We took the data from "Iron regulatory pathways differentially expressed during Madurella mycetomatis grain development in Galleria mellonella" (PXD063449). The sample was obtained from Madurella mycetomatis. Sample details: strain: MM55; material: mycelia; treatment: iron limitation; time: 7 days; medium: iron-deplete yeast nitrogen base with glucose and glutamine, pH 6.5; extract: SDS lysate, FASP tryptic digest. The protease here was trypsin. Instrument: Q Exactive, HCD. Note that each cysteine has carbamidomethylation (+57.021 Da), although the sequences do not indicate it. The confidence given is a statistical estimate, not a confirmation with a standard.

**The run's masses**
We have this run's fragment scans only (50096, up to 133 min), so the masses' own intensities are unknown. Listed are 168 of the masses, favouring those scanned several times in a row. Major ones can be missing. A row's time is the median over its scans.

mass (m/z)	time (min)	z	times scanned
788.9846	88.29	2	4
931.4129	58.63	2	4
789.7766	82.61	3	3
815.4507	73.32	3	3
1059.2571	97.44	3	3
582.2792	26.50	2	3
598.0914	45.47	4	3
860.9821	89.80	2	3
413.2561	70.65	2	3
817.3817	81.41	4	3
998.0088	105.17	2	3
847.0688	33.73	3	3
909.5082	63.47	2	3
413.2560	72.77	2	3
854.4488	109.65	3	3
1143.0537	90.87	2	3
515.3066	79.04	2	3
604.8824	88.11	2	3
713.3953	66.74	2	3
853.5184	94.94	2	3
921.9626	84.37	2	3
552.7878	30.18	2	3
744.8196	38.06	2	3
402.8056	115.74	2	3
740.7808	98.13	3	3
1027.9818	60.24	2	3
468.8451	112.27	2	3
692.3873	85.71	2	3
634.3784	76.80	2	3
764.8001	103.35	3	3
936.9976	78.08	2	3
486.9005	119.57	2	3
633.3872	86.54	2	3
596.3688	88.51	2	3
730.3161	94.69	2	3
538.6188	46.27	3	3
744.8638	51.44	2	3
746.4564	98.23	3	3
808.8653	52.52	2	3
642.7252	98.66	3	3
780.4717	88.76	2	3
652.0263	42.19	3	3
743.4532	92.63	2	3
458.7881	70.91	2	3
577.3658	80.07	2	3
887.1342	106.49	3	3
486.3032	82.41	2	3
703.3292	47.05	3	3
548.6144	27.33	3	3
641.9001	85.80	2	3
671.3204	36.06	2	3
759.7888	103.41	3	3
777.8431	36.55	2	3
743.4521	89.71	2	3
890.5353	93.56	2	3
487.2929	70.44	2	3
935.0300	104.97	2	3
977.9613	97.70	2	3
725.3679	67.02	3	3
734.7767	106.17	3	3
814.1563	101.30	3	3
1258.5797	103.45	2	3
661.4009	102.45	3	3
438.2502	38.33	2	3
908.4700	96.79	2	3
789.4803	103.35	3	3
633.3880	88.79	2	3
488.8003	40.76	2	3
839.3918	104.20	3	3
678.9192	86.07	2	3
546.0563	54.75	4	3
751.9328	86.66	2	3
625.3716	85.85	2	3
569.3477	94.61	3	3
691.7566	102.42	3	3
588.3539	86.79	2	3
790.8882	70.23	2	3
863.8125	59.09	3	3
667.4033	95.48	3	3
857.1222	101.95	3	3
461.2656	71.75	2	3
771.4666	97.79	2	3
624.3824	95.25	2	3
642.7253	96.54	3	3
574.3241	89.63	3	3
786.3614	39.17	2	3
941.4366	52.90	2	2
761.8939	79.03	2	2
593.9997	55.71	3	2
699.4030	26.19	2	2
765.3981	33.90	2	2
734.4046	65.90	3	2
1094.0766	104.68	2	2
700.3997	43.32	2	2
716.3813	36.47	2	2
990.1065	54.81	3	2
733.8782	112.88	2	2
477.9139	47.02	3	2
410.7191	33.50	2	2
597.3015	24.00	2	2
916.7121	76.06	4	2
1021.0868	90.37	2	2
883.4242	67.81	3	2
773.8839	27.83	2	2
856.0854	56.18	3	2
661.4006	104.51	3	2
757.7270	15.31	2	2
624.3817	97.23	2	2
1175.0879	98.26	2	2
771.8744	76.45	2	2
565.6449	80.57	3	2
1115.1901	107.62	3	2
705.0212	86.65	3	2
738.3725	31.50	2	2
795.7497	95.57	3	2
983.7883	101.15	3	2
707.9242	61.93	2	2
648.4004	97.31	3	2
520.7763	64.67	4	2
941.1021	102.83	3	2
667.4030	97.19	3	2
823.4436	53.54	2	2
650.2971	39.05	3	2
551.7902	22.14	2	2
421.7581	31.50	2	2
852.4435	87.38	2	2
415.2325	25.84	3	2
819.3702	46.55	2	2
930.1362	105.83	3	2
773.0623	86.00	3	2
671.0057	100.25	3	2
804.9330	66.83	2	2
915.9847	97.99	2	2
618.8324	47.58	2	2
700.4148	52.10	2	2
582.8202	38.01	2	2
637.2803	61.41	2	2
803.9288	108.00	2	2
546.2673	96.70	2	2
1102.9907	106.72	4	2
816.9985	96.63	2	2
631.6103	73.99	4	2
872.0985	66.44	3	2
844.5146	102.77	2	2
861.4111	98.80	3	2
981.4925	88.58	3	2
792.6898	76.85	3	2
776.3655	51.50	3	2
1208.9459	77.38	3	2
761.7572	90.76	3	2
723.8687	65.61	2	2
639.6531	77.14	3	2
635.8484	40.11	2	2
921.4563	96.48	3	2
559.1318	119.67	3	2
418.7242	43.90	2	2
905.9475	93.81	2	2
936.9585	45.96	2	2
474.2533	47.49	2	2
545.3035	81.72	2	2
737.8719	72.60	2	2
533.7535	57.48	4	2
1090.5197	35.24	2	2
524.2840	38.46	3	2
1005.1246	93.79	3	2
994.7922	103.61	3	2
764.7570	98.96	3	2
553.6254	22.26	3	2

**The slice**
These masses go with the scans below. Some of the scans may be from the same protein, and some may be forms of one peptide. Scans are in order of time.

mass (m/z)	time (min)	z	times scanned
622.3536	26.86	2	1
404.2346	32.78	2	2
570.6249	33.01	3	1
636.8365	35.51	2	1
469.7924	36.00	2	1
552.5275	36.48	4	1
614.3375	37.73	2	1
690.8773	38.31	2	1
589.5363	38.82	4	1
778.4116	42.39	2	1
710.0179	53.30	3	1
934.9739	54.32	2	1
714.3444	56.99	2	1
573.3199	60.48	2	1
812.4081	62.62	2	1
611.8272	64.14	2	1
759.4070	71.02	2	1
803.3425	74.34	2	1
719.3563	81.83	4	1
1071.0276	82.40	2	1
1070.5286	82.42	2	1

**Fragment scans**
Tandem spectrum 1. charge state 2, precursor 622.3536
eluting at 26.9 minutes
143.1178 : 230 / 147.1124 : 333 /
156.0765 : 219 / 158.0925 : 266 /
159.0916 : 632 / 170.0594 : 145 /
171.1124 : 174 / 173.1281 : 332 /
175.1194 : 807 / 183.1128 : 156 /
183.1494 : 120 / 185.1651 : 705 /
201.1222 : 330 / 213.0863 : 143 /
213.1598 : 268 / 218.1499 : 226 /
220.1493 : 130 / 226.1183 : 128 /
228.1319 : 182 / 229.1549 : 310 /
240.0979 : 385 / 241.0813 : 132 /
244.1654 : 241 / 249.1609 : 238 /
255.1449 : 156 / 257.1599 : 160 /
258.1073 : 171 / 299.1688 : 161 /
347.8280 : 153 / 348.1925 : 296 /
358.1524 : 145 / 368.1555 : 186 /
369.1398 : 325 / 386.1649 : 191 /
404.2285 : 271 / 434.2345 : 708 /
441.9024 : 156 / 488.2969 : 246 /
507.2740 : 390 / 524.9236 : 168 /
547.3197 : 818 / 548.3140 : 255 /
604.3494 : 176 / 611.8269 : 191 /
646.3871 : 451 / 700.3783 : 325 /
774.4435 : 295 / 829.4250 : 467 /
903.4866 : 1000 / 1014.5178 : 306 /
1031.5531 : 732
Peptide: IVQEQVLGTTR - confident
Ions assigned: y1 at 175.12 | y4 at 434.23 | y5 at 547.32 | y6 at 646.39 | y7 at 774.44 | y8 at 903.49 | y9 at 1031.55 | b2 at 213.16 | y1-NH3 at 158.09 | y9-NH3 at 1014.52 | y9-H2O++ at 507.27 | a2 at 185.17 | int(LG-CO) at 143.12 | int(LG) at 171.11 | int(VQ) at 228.13 | int(QE-H2O) at 240.10 | int(QE) at 258.11 | int(QEQ-H2O) at 368.16 | int(QEQ) at 386.16

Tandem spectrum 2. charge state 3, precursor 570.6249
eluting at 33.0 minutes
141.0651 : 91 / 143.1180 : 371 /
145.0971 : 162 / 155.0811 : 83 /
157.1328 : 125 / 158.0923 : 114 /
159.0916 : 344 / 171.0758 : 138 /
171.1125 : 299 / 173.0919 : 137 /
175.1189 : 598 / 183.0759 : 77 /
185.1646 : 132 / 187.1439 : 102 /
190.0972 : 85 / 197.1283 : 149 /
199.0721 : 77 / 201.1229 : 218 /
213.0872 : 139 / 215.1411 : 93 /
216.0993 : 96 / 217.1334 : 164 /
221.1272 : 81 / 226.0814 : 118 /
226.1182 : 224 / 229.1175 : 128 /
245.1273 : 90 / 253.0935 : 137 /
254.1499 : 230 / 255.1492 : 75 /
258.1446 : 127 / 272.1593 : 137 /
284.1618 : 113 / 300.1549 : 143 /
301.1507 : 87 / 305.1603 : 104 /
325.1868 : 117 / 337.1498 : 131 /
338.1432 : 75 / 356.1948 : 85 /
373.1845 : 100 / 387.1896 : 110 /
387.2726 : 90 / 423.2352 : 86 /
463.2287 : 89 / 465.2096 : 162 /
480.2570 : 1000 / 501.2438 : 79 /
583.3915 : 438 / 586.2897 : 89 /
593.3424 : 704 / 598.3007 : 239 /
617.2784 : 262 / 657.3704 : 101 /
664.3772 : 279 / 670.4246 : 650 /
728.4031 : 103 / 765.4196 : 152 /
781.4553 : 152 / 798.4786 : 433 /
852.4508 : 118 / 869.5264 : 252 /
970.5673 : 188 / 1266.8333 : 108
Peptide: ENKPFQGGSTALGTFR - fairly confident
Ions assigned: y1 at 175.12 | y3 at 423.24 | y4 at 480.26 | y5 at 593.34 | y6 at 664.38 | y7 at 765.42 | y8 at 852.45 | y1-NH3 at 158.09 | y2-NH3 at 305.16 | y4-NH3 at 463.23 | b2-H2O at 226.08 | b4-H2O++ at 226.12 | b5-H2O at 598.30 | a2 at 216.10 | int(LGT-H2O) at 254.15 | int(LGT) at 272.16 | int(PFQ) at 373.18

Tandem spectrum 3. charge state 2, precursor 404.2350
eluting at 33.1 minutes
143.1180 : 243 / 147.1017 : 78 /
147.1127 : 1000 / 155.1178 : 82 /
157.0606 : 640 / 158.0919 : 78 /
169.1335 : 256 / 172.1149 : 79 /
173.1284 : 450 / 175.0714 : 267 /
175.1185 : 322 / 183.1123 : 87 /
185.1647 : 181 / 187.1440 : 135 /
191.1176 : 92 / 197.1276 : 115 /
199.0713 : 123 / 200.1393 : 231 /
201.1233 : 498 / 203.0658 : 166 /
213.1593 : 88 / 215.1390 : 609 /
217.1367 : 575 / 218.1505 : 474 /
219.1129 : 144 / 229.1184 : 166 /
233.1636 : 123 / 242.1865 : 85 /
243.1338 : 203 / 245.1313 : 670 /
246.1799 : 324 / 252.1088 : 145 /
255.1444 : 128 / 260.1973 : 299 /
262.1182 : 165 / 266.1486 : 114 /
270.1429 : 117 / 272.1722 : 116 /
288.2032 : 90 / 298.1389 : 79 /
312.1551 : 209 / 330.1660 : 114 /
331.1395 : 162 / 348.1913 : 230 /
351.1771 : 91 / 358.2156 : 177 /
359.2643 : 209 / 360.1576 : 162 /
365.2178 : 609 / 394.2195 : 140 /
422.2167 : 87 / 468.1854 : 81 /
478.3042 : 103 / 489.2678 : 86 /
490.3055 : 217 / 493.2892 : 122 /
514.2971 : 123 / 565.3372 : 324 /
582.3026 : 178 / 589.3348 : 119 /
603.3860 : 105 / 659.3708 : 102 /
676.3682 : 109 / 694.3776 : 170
Peptide: LESIFAK - confident
Ions assigned: y1 at 147.11 | y2 at 218.15 | y3 at 365.22 | y4 at 478.30 | y5 at 565.34 | y6 at 694.38 | b2 at 243.13 | b3 at 330.17 | y2-H2O at 200.14 | y2-NH3 at 201.12 | y3-NH3 at 348.19 | y6-H2O at 676.37 | b3-H2O at 312.16 | a2 at 215.14

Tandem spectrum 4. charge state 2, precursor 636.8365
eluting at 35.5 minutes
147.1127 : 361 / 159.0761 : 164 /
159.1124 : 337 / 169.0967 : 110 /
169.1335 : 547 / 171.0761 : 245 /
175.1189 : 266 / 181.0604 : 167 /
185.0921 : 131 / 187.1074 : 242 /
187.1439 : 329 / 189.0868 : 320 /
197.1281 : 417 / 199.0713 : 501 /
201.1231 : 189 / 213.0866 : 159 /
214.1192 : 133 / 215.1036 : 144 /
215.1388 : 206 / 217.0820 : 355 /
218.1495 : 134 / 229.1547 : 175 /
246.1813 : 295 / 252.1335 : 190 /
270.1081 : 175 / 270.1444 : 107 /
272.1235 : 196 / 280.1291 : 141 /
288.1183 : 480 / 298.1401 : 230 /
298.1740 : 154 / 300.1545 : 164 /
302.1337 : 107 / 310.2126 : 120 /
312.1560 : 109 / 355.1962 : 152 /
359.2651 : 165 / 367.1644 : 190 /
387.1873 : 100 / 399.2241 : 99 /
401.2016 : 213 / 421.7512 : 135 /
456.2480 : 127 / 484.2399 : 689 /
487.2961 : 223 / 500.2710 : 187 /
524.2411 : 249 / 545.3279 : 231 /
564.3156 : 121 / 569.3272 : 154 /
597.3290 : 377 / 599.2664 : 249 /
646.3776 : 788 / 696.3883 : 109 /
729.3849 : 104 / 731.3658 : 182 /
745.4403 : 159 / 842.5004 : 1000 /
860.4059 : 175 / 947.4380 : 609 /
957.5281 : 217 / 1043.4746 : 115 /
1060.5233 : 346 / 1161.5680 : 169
Peptide: ESVDPVTGEIVK - confident
Ions assigned: y1 at 147.11 | y2 at 246.18 | y3 at 359.27 | y5 at 545.33 | y6 at 646.38 | y7 at 745.44 | y8 at 842.50 | y8++ at 421.75 | y9 at 957.53 | b2 at 217.08 | y2-NH3 at 229.15 | b2-H2O at 199.07 | b3-H2O at 298.14 | a2 at 189.09 | int(TGE-H2O) at 270.11 | int(TGE) at 288.12 | int(PVT) at 298.17 | int(GEI) at 300.15 | int(SVD) at 302.13 | int(VDP) at 312.16 | int(PVTG) at 355.20 | int(VTGE) at 387.19 | int(GEIV) at 399.22 | int(TGEI) at 401.20 | int(PVTGE) at 484.24

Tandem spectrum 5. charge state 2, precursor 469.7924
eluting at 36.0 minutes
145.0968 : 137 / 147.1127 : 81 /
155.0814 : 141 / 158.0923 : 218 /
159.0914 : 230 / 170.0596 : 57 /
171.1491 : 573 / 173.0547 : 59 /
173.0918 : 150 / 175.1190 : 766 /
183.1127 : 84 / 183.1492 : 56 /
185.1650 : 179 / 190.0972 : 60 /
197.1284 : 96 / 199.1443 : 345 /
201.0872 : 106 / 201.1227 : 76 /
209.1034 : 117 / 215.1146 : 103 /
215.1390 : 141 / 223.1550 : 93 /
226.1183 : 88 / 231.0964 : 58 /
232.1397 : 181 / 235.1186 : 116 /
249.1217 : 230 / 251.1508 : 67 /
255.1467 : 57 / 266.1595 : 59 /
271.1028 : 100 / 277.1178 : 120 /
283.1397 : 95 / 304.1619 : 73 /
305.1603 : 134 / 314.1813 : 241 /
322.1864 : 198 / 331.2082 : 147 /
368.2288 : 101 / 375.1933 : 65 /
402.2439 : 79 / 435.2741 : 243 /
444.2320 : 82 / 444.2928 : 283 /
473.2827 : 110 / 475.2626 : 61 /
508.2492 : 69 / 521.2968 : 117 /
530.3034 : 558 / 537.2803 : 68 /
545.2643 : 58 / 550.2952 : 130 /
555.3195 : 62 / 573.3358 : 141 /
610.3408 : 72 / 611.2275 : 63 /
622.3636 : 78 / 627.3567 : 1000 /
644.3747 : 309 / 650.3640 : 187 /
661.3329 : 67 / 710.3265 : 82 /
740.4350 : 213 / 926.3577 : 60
Peptide: VVLPGAGLGR - confident
Ions assigned: y1 at 175.12 | y2 at 232.14 | y4 at 402.24 | y5 at 473.28 | y6 at 530.30 | y7 at 627.36 | y7++ at 314.18 | y8 at 740.44 | b2 at 199.14 | y1-NH3 at 158.09 | y2-NH3 at 215.11 | a2 at 171.15 | int(PG) at 155.08 | int(PGA) at 226.12 | int(PGAG) at 283.14
Probable co-eluting peptide: KHEAALIAEIVGR (3+), giving b2 at 266.16 | y3 at 331.21 | y4 at 444.29 | b5 at 537.28 | y5 at 573.34 | y6 at 644.37 | b6 at 650.36

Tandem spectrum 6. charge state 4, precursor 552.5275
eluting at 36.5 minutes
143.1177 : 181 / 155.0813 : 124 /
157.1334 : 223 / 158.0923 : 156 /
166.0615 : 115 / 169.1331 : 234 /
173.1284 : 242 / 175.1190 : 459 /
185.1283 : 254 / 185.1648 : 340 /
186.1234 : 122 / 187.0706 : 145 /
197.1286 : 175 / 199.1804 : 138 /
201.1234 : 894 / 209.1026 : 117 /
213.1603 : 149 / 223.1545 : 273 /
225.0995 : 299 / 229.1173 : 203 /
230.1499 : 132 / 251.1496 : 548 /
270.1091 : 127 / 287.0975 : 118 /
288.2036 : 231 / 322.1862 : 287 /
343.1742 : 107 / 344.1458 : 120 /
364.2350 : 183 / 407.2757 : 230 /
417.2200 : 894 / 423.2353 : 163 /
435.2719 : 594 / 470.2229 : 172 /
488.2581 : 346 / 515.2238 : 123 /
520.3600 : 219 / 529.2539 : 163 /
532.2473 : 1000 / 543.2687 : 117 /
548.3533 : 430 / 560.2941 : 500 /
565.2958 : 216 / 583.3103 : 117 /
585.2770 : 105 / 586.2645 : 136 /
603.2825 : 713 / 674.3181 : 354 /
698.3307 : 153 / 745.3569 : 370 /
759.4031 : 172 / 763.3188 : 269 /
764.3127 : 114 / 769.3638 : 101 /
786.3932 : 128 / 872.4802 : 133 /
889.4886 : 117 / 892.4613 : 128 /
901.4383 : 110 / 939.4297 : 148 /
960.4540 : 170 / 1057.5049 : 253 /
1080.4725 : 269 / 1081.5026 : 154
Peptide: LALHLPEDKLDAQCADGNAR - fairly confident
Ions assigned: y1 at 175.12 | y4 at 417.22 | y5 at 532.25 | y6 at 603.28 | y7 at 763.32 | b2 at 185.13 | b4 at 435.27 | b5 at 548.35 | y1-NH3 at 158.09 | y3-NH3 at 343.17 | y5-NH3 at 515.22 | y6-H2O at 585.28 | a2 at 157.13 | a4 at 407.28 | a5 at 520.36 | int(DGN) at 287.10 | int(ALH) at 322.19 | int(LHL) at 364.24 | int(PEDK) at 470.22 | int(PEDKL) at 583.31 | int(PEDKLD) at 698.33

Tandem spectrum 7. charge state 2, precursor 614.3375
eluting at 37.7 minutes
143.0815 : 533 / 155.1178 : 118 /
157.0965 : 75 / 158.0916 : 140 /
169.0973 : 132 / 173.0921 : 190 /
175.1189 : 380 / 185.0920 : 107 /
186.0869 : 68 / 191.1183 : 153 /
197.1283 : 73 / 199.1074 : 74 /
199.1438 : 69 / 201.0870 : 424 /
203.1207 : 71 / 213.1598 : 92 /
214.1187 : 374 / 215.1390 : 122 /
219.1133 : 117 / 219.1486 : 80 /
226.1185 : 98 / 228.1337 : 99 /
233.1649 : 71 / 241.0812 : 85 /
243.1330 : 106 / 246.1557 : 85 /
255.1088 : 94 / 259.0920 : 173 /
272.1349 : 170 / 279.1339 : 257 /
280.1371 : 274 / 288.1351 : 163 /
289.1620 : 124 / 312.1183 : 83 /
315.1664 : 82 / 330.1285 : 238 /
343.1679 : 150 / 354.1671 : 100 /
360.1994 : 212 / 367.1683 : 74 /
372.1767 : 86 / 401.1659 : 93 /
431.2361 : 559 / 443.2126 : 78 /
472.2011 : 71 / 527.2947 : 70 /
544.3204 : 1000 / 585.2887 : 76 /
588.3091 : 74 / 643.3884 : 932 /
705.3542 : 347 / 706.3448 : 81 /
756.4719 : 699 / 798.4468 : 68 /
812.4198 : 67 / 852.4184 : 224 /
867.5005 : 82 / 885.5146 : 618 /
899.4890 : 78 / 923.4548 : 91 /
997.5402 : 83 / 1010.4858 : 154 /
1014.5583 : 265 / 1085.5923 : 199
Peptide: AAAEELVLAANR - confident
Ions assigned: y1 at 175.12 | y2 at 289.16 | y3 at 360.20 | y4 at 431.24 | y5 at 544.32 | y6 at 643.39 | y7 at 756.47 | y8 at 885.51 | y9 at 1014.56 | y10 at 1085.59 | b2 at 143.08 | b3 at 214.12 | b5 at 472.20 | b6 at 585.29 | y1-NH3 at 158.09 | y2-NH3 at 272.13 | y5-NH3 at 527.29 | y8-H2O at 867.50 | y9-NH3 at 997.54 | int(AE-CO) at 173.09 | int(AN) at 186.09 | int(AE) at 201.09 | int(LV) at 213.16 | int(EL-CO) at 215.14 | int(EE-H2O) at 241.08 | int(EL) at 243.13 | int(EE) at 259.09 | int(AEE-H2O) at 312.12 | int(AEE) at 330.13 | int(EEL-H2O) at 354.17 | int(EEL) at 372.18 | int(AAEE) at 401.17 | int(AEEL) at 443.21

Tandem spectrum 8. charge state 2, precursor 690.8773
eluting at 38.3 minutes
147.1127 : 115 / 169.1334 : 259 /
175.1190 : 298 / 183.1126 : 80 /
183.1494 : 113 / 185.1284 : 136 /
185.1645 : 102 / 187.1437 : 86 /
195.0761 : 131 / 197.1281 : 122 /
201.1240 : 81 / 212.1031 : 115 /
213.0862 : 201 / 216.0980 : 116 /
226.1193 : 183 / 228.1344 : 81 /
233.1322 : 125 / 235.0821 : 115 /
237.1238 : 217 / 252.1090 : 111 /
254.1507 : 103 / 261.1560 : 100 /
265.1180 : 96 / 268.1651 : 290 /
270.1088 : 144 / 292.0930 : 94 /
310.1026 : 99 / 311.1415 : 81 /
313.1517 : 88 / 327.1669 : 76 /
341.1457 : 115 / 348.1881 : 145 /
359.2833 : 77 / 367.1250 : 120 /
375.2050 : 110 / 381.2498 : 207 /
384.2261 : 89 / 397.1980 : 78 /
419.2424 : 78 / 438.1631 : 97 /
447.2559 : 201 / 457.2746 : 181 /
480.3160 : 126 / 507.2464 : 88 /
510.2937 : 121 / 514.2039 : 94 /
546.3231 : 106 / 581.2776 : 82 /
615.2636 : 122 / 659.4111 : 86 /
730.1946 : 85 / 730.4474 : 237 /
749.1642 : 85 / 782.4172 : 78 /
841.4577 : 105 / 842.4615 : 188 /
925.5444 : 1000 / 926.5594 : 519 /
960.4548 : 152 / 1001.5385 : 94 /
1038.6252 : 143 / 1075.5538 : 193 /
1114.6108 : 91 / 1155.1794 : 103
Peptide: NPDGAPVALVVNSK - confident
Ions assigned: y1 at 147.11 | y3 at 348.19 | y4 at 447.26 | y5 at 546.32 | y6 at 659.41 | y7 at 730.45 | y9 at 926.56 | b2 at 212.10 | b2-NH3 at 195.08 | b3-NH3 at 310.10 | b4-NH3 at 367.13 | b5-NH3 at 438.16 | int(GAP) at 226.12 | int(APV) at 268.17 | int(PDG) at 270.11 | int(PDGA) at 341.15 | int(PVAL) at 381.25 | int(PVALV) at 480.32

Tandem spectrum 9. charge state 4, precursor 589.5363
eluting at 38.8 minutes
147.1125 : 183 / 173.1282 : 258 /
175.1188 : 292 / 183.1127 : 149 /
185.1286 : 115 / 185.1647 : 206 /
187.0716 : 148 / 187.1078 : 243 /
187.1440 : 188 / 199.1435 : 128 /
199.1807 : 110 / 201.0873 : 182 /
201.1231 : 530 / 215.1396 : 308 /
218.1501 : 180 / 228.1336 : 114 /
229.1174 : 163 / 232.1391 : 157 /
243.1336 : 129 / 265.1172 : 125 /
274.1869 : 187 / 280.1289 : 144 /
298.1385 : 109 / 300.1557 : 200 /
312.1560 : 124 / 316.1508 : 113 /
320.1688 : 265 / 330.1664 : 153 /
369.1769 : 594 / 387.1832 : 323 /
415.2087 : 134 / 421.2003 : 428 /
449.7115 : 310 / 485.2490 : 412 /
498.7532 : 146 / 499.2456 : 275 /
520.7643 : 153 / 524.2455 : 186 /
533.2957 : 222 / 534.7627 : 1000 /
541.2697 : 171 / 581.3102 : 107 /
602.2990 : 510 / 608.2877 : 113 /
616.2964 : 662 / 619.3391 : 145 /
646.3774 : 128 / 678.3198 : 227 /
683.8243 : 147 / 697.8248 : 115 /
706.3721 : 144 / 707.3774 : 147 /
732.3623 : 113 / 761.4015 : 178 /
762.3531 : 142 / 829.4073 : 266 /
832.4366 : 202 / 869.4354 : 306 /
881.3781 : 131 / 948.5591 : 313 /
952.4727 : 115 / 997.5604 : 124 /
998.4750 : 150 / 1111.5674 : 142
Peptide: NRRPDSDGVAYYEADITDVAK - confident
Ions assigned: y1 at 147.11 | y2 at 218.15 | y5 at 533.30 | y6 at 646.38 | y7 at 761.40 | y8 at 832.44 | b5++ at 320.17 | b7++ at 421.20 | b8++ at 449.71 | b9++ at 499.25 | b10++ at 534.76 | b11++ at 616.30 | b12++ at 697.82 | b13++ at 762.35 | b16+++ at 608.29 | y2-NH3 at 201.12 | b8-NH3 at 881.38 | int(GVA) at 228.13 | int(TDV-H2O) at 298.14 | int(ADI) at 300.16 | int(DIT-H2O) at 312.16 | int(TDV) at 316.15 | int(DIT) at 330.17

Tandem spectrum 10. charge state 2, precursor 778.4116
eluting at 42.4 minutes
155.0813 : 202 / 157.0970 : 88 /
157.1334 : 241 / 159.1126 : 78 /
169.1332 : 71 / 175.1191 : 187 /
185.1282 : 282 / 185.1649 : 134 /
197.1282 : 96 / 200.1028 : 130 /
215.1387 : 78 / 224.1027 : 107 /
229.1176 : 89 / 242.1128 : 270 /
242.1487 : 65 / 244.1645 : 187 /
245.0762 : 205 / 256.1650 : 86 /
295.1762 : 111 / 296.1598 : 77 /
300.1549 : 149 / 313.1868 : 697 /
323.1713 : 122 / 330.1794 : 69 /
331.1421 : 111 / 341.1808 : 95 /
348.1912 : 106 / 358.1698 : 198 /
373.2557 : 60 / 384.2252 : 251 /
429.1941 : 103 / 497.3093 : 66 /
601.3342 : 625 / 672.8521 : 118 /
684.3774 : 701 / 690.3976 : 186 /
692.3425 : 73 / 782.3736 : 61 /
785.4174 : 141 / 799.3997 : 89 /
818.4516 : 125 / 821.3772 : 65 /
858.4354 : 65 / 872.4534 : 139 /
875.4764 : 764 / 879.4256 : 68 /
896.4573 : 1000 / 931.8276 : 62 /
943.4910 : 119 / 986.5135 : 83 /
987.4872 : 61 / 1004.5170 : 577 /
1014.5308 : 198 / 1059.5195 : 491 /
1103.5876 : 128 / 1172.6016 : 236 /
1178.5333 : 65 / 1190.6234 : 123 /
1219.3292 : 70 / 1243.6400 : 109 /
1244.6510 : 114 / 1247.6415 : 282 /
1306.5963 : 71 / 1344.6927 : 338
Peptide: ALQALYPDAGQGPVR - confident
Ions assigned: y1 at 175.12 | y7 at 684.38 | y8 at 799.40 | y9 at 896.46 | y10 at 1059.52 | y11 at 1172.60 | y12 at 1243.64 | b2 at 185.13 | b3 at 313.19 | b4 at 384.23 | b5 at 497.31 | b8 at 872.45 | b9 at 943.49 | y8-NH3 at 782.37 | y9-NH3 at 879.43 | b3-H2O at 295.18 | b3-NH3 at 296.16 | a2 at 157.13 | int(GP) at 155.08 | int(PV-CO) at 169.13 | int(PV) at 197.13 | int(QA) at 200.10 | int(LQ) at 242.15 | int(ALY) at 348.19 | y12 M+1 at 1244.65

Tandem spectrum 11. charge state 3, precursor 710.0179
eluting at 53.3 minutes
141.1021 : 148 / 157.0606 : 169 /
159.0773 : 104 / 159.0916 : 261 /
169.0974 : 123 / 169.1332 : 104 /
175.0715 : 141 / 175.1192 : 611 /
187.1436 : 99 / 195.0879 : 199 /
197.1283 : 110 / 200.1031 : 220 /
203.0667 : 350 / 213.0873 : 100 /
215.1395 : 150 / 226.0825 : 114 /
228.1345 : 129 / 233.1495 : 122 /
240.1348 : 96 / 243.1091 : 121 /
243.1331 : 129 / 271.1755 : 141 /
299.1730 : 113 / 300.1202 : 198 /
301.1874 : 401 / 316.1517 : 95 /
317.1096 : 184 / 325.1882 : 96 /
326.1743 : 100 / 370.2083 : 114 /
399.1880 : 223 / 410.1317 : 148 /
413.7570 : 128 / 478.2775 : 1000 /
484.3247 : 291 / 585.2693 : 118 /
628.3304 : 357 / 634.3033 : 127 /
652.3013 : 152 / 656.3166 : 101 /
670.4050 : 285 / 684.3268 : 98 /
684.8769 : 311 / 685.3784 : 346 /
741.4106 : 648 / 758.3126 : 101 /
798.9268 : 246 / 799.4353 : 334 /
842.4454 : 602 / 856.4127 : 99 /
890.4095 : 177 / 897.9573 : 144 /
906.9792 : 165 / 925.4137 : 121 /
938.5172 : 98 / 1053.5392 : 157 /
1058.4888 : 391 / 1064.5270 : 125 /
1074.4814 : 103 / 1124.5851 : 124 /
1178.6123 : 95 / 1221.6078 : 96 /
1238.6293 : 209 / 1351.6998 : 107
Peptide: SDNQSDLINADERWPVIR - confident
Ions assigned: y1 at 175.12 | y4 at 484.32 | y5 at 670.41 | y6++ at 413.76 | y7++ at 478.28 | y10++ at 628.33 | y11++ at 684.88 | y12++ at 741.41 | y13++ at 798.93 | y14++ at 842.45 | b2 at 203.07 | b3 at 317.11 | y2-NH3 at 271.18 | y7-NH3 at 938.52 | y8-NH3 at 1053.54 | y9-NH3 at 1124.59 | y10-NH3 at 1238.63 | y15-NH3++ at 897.96 | a2 at 175.07 | precursor++ at 1064.53 | int(PV-CO) at 169.13 | int(PV) at 197.13 | int(IN) at 228.13 | int(NQ) at 243.11 | int(INA) at 299.17 | int(SDL) at 316.15 | Imm-W at 159.09 | y11++ M+1 at 685.38 | y13++ M+1 at 799.44

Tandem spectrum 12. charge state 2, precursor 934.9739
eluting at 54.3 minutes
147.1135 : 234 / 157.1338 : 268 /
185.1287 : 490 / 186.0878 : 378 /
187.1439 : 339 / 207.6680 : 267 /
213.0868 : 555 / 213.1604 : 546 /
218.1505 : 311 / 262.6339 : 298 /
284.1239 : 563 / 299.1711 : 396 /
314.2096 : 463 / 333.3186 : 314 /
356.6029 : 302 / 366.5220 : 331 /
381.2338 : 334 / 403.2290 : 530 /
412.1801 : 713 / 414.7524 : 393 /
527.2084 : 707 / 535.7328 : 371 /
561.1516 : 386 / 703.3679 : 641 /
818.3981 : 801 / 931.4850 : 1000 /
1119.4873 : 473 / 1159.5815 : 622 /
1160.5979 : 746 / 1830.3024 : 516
Peptide: LANPDAQDILDTAQNAAK - confident
Ions assigned: y1 at 147.11 | y2 at 218.15 | y4 at 403.23 | y7 at 703.37 | y8 at 818.40 | y9 at 931.49 | y11 at 1159.58 | b2 at 185.13 | b3 at 299.17 | a2 at 157.13 | int(PDA) at 284.12 | int(PDAQ) at 412.18 | int(PDAQD) at 527.21

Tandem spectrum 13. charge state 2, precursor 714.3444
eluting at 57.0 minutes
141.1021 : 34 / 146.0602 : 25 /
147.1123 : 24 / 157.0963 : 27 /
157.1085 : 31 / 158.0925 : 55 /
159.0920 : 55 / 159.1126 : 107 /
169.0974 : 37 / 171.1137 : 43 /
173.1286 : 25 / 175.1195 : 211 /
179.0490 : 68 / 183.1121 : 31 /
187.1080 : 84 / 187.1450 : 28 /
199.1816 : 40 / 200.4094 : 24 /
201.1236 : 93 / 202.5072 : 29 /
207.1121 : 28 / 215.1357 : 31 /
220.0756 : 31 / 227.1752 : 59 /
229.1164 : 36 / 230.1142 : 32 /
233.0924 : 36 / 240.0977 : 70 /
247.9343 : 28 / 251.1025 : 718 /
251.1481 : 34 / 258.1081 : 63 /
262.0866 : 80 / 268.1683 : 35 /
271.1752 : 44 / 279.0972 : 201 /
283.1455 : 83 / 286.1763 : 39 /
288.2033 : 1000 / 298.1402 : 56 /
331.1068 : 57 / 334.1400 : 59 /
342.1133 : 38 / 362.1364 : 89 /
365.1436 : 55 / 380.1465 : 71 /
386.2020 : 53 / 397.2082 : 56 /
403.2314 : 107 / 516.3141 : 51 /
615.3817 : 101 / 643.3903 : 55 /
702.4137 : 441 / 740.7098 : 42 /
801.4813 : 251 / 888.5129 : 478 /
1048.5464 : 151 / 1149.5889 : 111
Peptide: DYTCSVSVIDLR - confident
Ions assigned: y1 at 175.12 | y2 at 288.20 | y3 at 403.23 | y4 at 516.31 | y5 at 615.38 | y6 at 702.41 | y7 at 801.48 | y8 at 888.51 | y9 at 1048.55 | y10 at 1149.59 | b2 at 279.10 | b3 at 380.15 | y1-H2O at 157.11 | y1-NH3 at 158.09 | y2-NH3 at 271.18 | y3-NH3 at 386.20 | b3-H2O at 362.14 | a2 at 251.10 | int(SV-CO) at 159.11 | int(SV-H2O) at 169.10 | int(SV) at 187.11 | int(ID-CO) at 201.12 | int(ID) at 229.12 | int(TC) at 262.09 | int(VSV) at 286.18

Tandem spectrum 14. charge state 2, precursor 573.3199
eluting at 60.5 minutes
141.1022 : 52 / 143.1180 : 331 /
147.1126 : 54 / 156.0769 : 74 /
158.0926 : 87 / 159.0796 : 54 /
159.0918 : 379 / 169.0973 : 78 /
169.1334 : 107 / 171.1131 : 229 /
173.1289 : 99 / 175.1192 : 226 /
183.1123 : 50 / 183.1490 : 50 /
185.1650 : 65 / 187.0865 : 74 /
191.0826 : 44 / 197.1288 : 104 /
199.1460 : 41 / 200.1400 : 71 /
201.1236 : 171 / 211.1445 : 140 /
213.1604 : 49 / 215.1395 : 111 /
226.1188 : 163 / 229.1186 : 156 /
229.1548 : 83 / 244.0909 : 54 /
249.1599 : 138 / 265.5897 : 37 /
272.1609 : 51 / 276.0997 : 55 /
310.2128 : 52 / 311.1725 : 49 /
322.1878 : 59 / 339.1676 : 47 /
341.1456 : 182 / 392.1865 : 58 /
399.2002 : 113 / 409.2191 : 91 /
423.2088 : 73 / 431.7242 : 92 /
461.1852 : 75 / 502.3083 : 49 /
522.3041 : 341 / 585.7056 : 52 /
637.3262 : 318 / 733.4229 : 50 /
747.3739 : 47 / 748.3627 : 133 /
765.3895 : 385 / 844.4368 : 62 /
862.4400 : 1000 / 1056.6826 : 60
Peptide: GLLPQDLSFR - confident
Ions assigned: y1 at 175.12 | y2 at 322.19 | y3 at 409.22 | y4 at 522.30 | y5 at 637.33 | y6 at 765.39 | y7 at 862.44 | y7++ at 431.72 | b2 at 171.11 | y1-NH3 at 158.09 | y6-H2O at 747.37 | y6-NH3 at 748.36 | y7-H2O at 844.44 | y7-NH3++ at 423.21 | a2 at 143.12 | int(LS-CO) at 173.13 | int(LS-H2O) at 183.11 | int(LP-CO) at 183.15 | int(LS) at 201.12 | int(LP) at 211.14 | int(PQ) at 226.12 | int(DL) at 229.12 | int(QD) at 244.09 | int(PQD) at 341.15

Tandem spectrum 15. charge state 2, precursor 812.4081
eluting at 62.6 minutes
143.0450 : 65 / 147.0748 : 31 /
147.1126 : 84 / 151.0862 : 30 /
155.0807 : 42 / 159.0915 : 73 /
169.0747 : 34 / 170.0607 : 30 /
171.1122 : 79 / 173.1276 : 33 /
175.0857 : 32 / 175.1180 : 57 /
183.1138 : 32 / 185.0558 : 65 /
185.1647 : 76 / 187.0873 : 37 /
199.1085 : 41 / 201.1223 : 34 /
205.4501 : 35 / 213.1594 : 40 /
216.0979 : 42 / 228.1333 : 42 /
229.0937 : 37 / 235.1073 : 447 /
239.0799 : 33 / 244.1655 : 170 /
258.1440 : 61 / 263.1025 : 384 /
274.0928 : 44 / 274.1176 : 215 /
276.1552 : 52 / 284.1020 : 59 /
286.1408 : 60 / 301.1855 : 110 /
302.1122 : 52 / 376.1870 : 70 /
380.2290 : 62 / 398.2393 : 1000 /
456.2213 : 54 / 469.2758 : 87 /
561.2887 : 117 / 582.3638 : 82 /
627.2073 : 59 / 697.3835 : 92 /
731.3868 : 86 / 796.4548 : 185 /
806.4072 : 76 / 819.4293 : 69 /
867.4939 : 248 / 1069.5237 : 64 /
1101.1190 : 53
Peptide: DWGGNNLAVDLAPGPK - confident
Ions assigned: y1 at 147.11 | y2 at 244.17 | y3 at 301.19 | y4 at 398.24 | y5 at 469.28 | y6 at 582.36 | y7 at 697.38 | y8 at 796.45 | y9 at 867.49 | b2 at 302.11 | y4-H2O at 380.23 | b2-H2O at 284.10 | b6-NH3 at 627.21 | a2 at 274.12 | int(PG) at 155.08 | int(AV) at 171.11 | int(NL) at 228.13 | int(NN) at 229.09 | int(AVD) at 286.14 | Imm-W at 159.09

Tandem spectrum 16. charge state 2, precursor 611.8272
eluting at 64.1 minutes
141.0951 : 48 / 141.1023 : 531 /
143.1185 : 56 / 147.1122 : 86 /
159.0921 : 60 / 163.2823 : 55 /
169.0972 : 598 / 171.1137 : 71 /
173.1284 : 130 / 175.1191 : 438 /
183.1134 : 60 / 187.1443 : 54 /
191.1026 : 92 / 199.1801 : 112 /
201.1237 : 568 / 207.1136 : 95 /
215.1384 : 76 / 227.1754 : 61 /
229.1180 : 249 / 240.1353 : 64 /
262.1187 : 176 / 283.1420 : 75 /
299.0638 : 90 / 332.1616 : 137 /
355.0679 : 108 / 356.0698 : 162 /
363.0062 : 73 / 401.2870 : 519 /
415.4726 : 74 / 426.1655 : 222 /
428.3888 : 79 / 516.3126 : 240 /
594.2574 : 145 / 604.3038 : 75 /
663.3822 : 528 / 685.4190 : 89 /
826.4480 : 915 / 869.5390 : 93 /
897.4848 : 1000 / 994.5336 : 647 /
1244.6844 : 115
Peptide: VEPAYFDILR - confident
Ions assigned: y1 at 175.12 | y3 at 401.29 | y4 at 516.31 | y5 at 663.38 | y6 at 826.45 | y7 at 897.48 | y8 at 994.53 | b2 at 229.12 | a2 at 201.12 | int(PA-CO) at 141.10 | int(PA) at 169.10 | int(IL-CO) at 199.18 | int(IL) at 227.18 | int(PAY) at 332.16 | int(YFD) at 426.17 | int(PAYFD) at 594.26

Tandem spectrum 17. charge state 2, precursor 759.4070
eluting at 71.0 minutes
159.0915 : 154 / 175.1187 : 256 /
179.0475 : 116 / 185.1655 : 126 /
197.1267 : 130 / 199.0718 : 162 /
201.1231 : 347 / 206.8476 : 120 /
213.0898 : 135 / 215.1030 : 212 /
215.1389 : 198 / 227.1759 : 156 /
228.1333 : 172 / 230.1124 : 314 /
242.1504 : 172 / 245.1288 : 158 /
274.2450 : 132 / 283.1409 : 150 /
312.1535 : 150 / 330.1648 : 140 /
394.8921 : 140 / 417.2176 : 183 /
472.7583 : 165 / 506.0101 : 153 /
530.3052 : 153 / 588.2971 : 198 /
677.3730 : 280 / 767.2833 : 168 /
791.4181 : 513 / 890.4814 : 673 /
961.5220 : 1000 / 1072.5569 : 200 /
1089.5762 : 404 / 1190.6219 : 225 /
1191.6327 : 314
Peptide: VDITQAVNFLQNR - confident
Ions assigned: y1 at 175.12 | y3 at 417.22 | y4 at 530.31 | y5 at 677.37 | y6 at 791.42 | y7 at 890.48 | y8 at 961.52 | y9 at 1089.58 | y10 at 1190.62 | b2 at 215.10 | y8-NH3++ at 472.76 | y9-NH3 at 1072.56 | int(IT-H2O) at 197.13 | int(IT) at 215.14 | int(TQ) at 230.11 | int(LQ) at 242.15 | int(DIT-H2O) at 312.15 | int(DIT) at 330.16 | y10 M+1 at 1191.63

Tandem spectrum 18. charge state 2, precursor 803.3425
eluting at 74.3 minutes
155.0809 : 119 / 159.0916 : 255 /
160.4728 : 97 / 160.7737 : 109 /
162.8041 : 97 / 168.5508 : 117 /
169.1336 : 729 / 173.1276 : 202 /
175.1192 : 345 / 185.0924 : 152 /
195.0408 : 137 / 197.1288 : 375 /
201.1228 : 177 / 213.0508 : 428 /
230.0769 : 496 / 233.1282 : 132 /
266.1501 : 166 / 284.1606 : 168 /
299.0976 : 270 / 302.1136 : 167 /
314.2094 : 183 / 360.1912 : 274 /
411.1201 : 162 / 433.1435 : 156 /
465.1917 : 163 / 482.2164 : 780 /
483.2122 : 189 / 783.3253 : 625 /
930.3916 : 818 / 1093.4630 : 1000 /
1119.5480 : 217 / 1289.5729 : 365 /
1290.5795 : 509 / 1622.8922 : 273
Peptide: NDSPVYFWDFCR - confident
Ions assigned: y1 at 175.12 | y3 at 482.22 | y5 at 783.33 | y6 at 930.39 | y7 at 1093.46 | y9 at 1289.57 | b2 at 230.08 | y3-NH3 at 465.19 | b2-NH3 at 213.05 | b3-H2O at 299.10 | int(PV-CO) at 169.13 | int(SP) at 185.09 | int(PV) at 197.13 | int(SPV-H2O) at 266.15 | int(SPV) at 284.16 | int(WD) at 302.11 | int(PVY) at 360.19 | Imm-W at 159.09 | y9 M+1 at 1290.58

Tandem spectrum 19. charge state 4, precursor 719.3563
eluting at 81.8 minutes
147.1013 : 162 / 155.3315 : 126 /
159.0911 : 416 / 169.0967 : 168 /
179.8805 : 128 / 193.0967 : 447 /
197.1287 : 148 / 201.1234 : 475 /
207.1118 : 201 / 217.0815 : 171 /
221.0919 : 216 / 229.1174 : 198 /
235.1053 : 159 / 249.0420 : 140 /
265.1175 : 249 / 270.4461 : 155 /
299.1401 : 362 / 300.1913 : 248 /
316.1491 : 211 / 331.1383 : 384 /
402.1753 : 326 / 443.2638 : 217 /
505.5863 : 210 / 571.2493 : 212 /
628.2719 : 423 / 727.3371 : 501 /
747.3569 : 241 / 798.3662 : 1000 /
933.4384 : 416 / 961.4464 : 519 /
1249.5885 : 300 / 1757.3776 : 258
Peptide: RPDSDGVAYYEADITDVAKLESIFAK via the M+1 peak - tentative
Ions assigned: b5 at 571.25 | b6 at 628.27 | b7 at 727.34 | b8 at 798.37 | b9 at 961.45 | y2-NH3 at 201.12 | int(TDV) at 316.15

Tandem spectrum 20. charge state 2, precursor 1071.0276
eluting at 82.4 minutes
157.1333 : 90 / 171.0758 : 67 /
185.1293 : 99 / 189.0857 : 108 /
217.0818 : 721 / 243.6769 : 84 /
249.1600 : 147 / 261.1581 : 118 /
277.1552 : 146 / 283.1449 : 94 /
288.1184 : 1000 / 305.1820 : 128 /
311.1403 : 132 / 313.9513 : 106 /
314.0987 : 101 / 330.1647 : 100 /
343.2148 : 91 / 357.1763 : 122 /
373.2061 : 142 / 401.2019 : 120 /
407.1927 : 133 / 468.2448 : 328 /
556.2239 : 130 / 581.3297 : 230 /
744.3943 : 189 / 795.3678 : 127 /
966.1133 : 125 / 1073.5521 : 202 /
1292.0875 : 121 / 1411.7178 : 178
Peptide: TDAIFYIQDSELYLYGTK via the M+1 peak - fairly confident
Ions assigned: y3 at 305.18 | y4 at 468.24 | y5 at 581.33 | y6 at 744.39 | y9 at 1073.55 | b2 at 217.08 | b3 at 288.12 | b4 at 401.20 | y12-H2O at 1411.72 | a2 at 189.09 | a4 at 373.21 | int(AI-CO) at 157.13 | int(AI) at 185.13 | int(YI-CO) at 249.16 | int(IF) at 261.16 | int(YI) at 277.16 | int(FY-CO) at 283.14 | int(FY) at 311.14 | int(SEL) at 330.16 | int(IQD) at 357.18

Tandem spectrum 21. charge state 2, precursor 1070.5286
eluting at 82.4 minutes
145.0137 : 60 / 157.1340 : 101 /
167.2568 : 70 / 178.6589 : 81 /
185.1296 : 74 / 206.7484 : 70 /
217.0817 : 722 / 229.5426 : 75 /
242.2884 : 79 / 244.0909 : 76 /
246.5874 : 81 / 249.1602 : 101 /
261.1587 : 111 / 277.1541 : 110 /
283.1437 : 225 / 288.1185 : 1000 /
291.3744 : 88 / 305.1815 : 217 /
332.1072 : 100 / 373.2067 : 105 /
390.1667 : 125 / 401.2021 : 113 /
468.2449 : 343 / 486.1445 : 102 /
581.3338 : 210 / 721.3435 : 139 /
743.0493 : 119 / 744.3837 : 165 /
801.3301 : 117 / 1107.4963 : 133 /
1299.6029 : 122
Peptide: TDAIFYIQDSELYLYGTK - fairly confident
Ions assigned: y3 at 305.18 | y4 at 468.24 | y5 at 581.33 | b2 at 217.08 | b3 at 288.12 | b4 at 401.20 | y11-NH3 at 1299.60 | a4 at 373.21 | int(AI-CO) at 157.13 | int(AI) at 185.13 | int(QD) at 244.09 | int(YI-CO) at 249.16 | int(IF) at 261.16 | int(YI) at 277.15 | int(DSE) at 332.11

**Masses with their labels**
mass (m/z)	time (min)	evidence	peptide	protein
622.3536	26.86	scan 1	IVQEQVLGTTR	WD repeat-containing protein 3 (A0A175W410)
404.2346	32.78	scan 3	LESIFAK	Sterol-4-alpha-carboxylate 3-dehydrogenase ERG26, decarboxylating (A0A175WH85)
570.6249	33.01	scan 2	ENKPFQGGSTALGTFR	Aspartate--tRNA ligase, mitochondrial (A0A175W4J5)
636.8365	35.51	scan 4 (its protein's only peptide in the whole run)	ESVDPVTGEIVK	Anoctamin-10 (A0A175W9Q3) (rests on one peptide)
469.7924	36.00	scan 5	VVLPGAGLGR	Carnosine N-methyltransferase (A0A175W0A3)
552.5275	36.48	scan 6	LALHLPEDKLDAQCADGNAR	Cell wall protein phiA (A0A175W384)
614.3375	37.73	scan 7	AAAEELVLAANR	Sterol-4-alpha-carboxylate 3-dehydrogenase ERG26, decarboxylating (A0A175WH85)
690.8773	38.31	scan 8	NPDGAPVALVVNSK	Aspartate--tRNA ligase, mitochondrial (A0A175W4J5)
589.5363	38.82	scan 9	NRRPDSDGVAYYEADITDVAK	Sterol-4-alpha-carboxylate 3-dehydrogenase ERG26, decarboxylating (A0A175WH85)
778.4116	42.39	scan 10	ALQALYPDAGQGPVR	Carnosine N-methyltransferase (A0A175W0A3)
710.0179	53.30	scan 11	SDNQSDLINADERWPVIR	Sterol-4-alpha-carboxylate 3-dehydrogenase ERG26, decarboxylating (A0A175WH85)
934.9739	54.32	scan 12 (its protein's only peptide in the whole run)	LANPDAQDILDTAQNAAK	Uncharacterized protein (A0A175VZK3) (rests on one peptide)
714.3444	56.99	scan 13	DYTCSVSVIDLR	Sterol-4-alpha-carboxylate 3-dehydrogenase ERG26, decarboxylating (A0A175WH85)
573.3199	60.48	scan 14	GLLPQDLSFR	Aspartate--tRNA ligase, mitochondrial (A0A175W4J5)
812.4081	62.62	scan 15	DWGGNNLAVDLAPGPK	Glucan synthesis regulatory protein (A0A175VQE2)
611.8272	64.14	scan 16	VEPAYFDILR	Glucan synthesis regulatory protein (A0A175VQE2)
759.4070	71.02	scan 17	VDITQAVNFLQNR	WD repeat-containing protein 3 (A0A175W410)
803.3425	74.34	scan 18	NDSPVYFWDFCR	Sterol-4-alpha-carboxylate 3-dehydrogenase ERG26, decarboxylating (A0A175WH85)
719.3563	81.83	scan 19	RPDSDGVAYYEADITDVAKLESIFAK via the M+1 peak (uncertain)	Sterol-4-alpha-carboxylate 3-dehydrogenase ERG26, decarboxylating (A0A175WH85), if the peptide is right
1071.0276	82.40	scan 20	TDAIFYIQDSELYLYGTK via the M+1 peak	Cell wall protein phiA (A0A175W384)
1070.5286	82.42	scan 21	TDAIFYIQDSELYLYGTK	Cell wall protein phiA (A0A175W384)

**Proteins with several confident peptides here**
- Scans 1 and 17: 2 peptides of WD repeat-containing protein 3 (MMYC01_206503, A0A175W410). These scans cover residues 258-270 and 541-551 of its 965 residues.
- Scans 2, 8 and 14: 3 peptides of Aspartate--tRNA ligase, mitochondrial (MMYC01_204267, A0A175W4J5). These scans cover residues 147-160, 202-217 and 228-237 of its 409 residues.
- Scans 3, 7, 9, 11, 13 and 18: 6 peptides of Sterol-4-alpha-carboxylate 3-dehydrogenase ERG26, decarboxylating (MMYC01_200519, A0A175WH85). These scans cover residues 34-45, 49-76, 134-151, 164-175 and 268-279 of its 372 residues. Scan 19 may belong here too.
- Scans 5 and 10: 2 peptides of Carnosine N-methyltransferase (MMYC01_207618, A0A175W0A3). These scans cover residues 253-277 of its 478 residues.
- Scans 6, 20 and 21: 2 peptides of Cell wall protein phiA (MMYC01_205089, A0A175W384). These scans cover residues 54-91 of its 193 residues.
- Scans 15 and 16: 2 peptides of Glucan synthesis regulatory protein (MMYC01_202468, A0A175VQE2). These scans cover residues 294-309 and 367-376 of its 528 residues.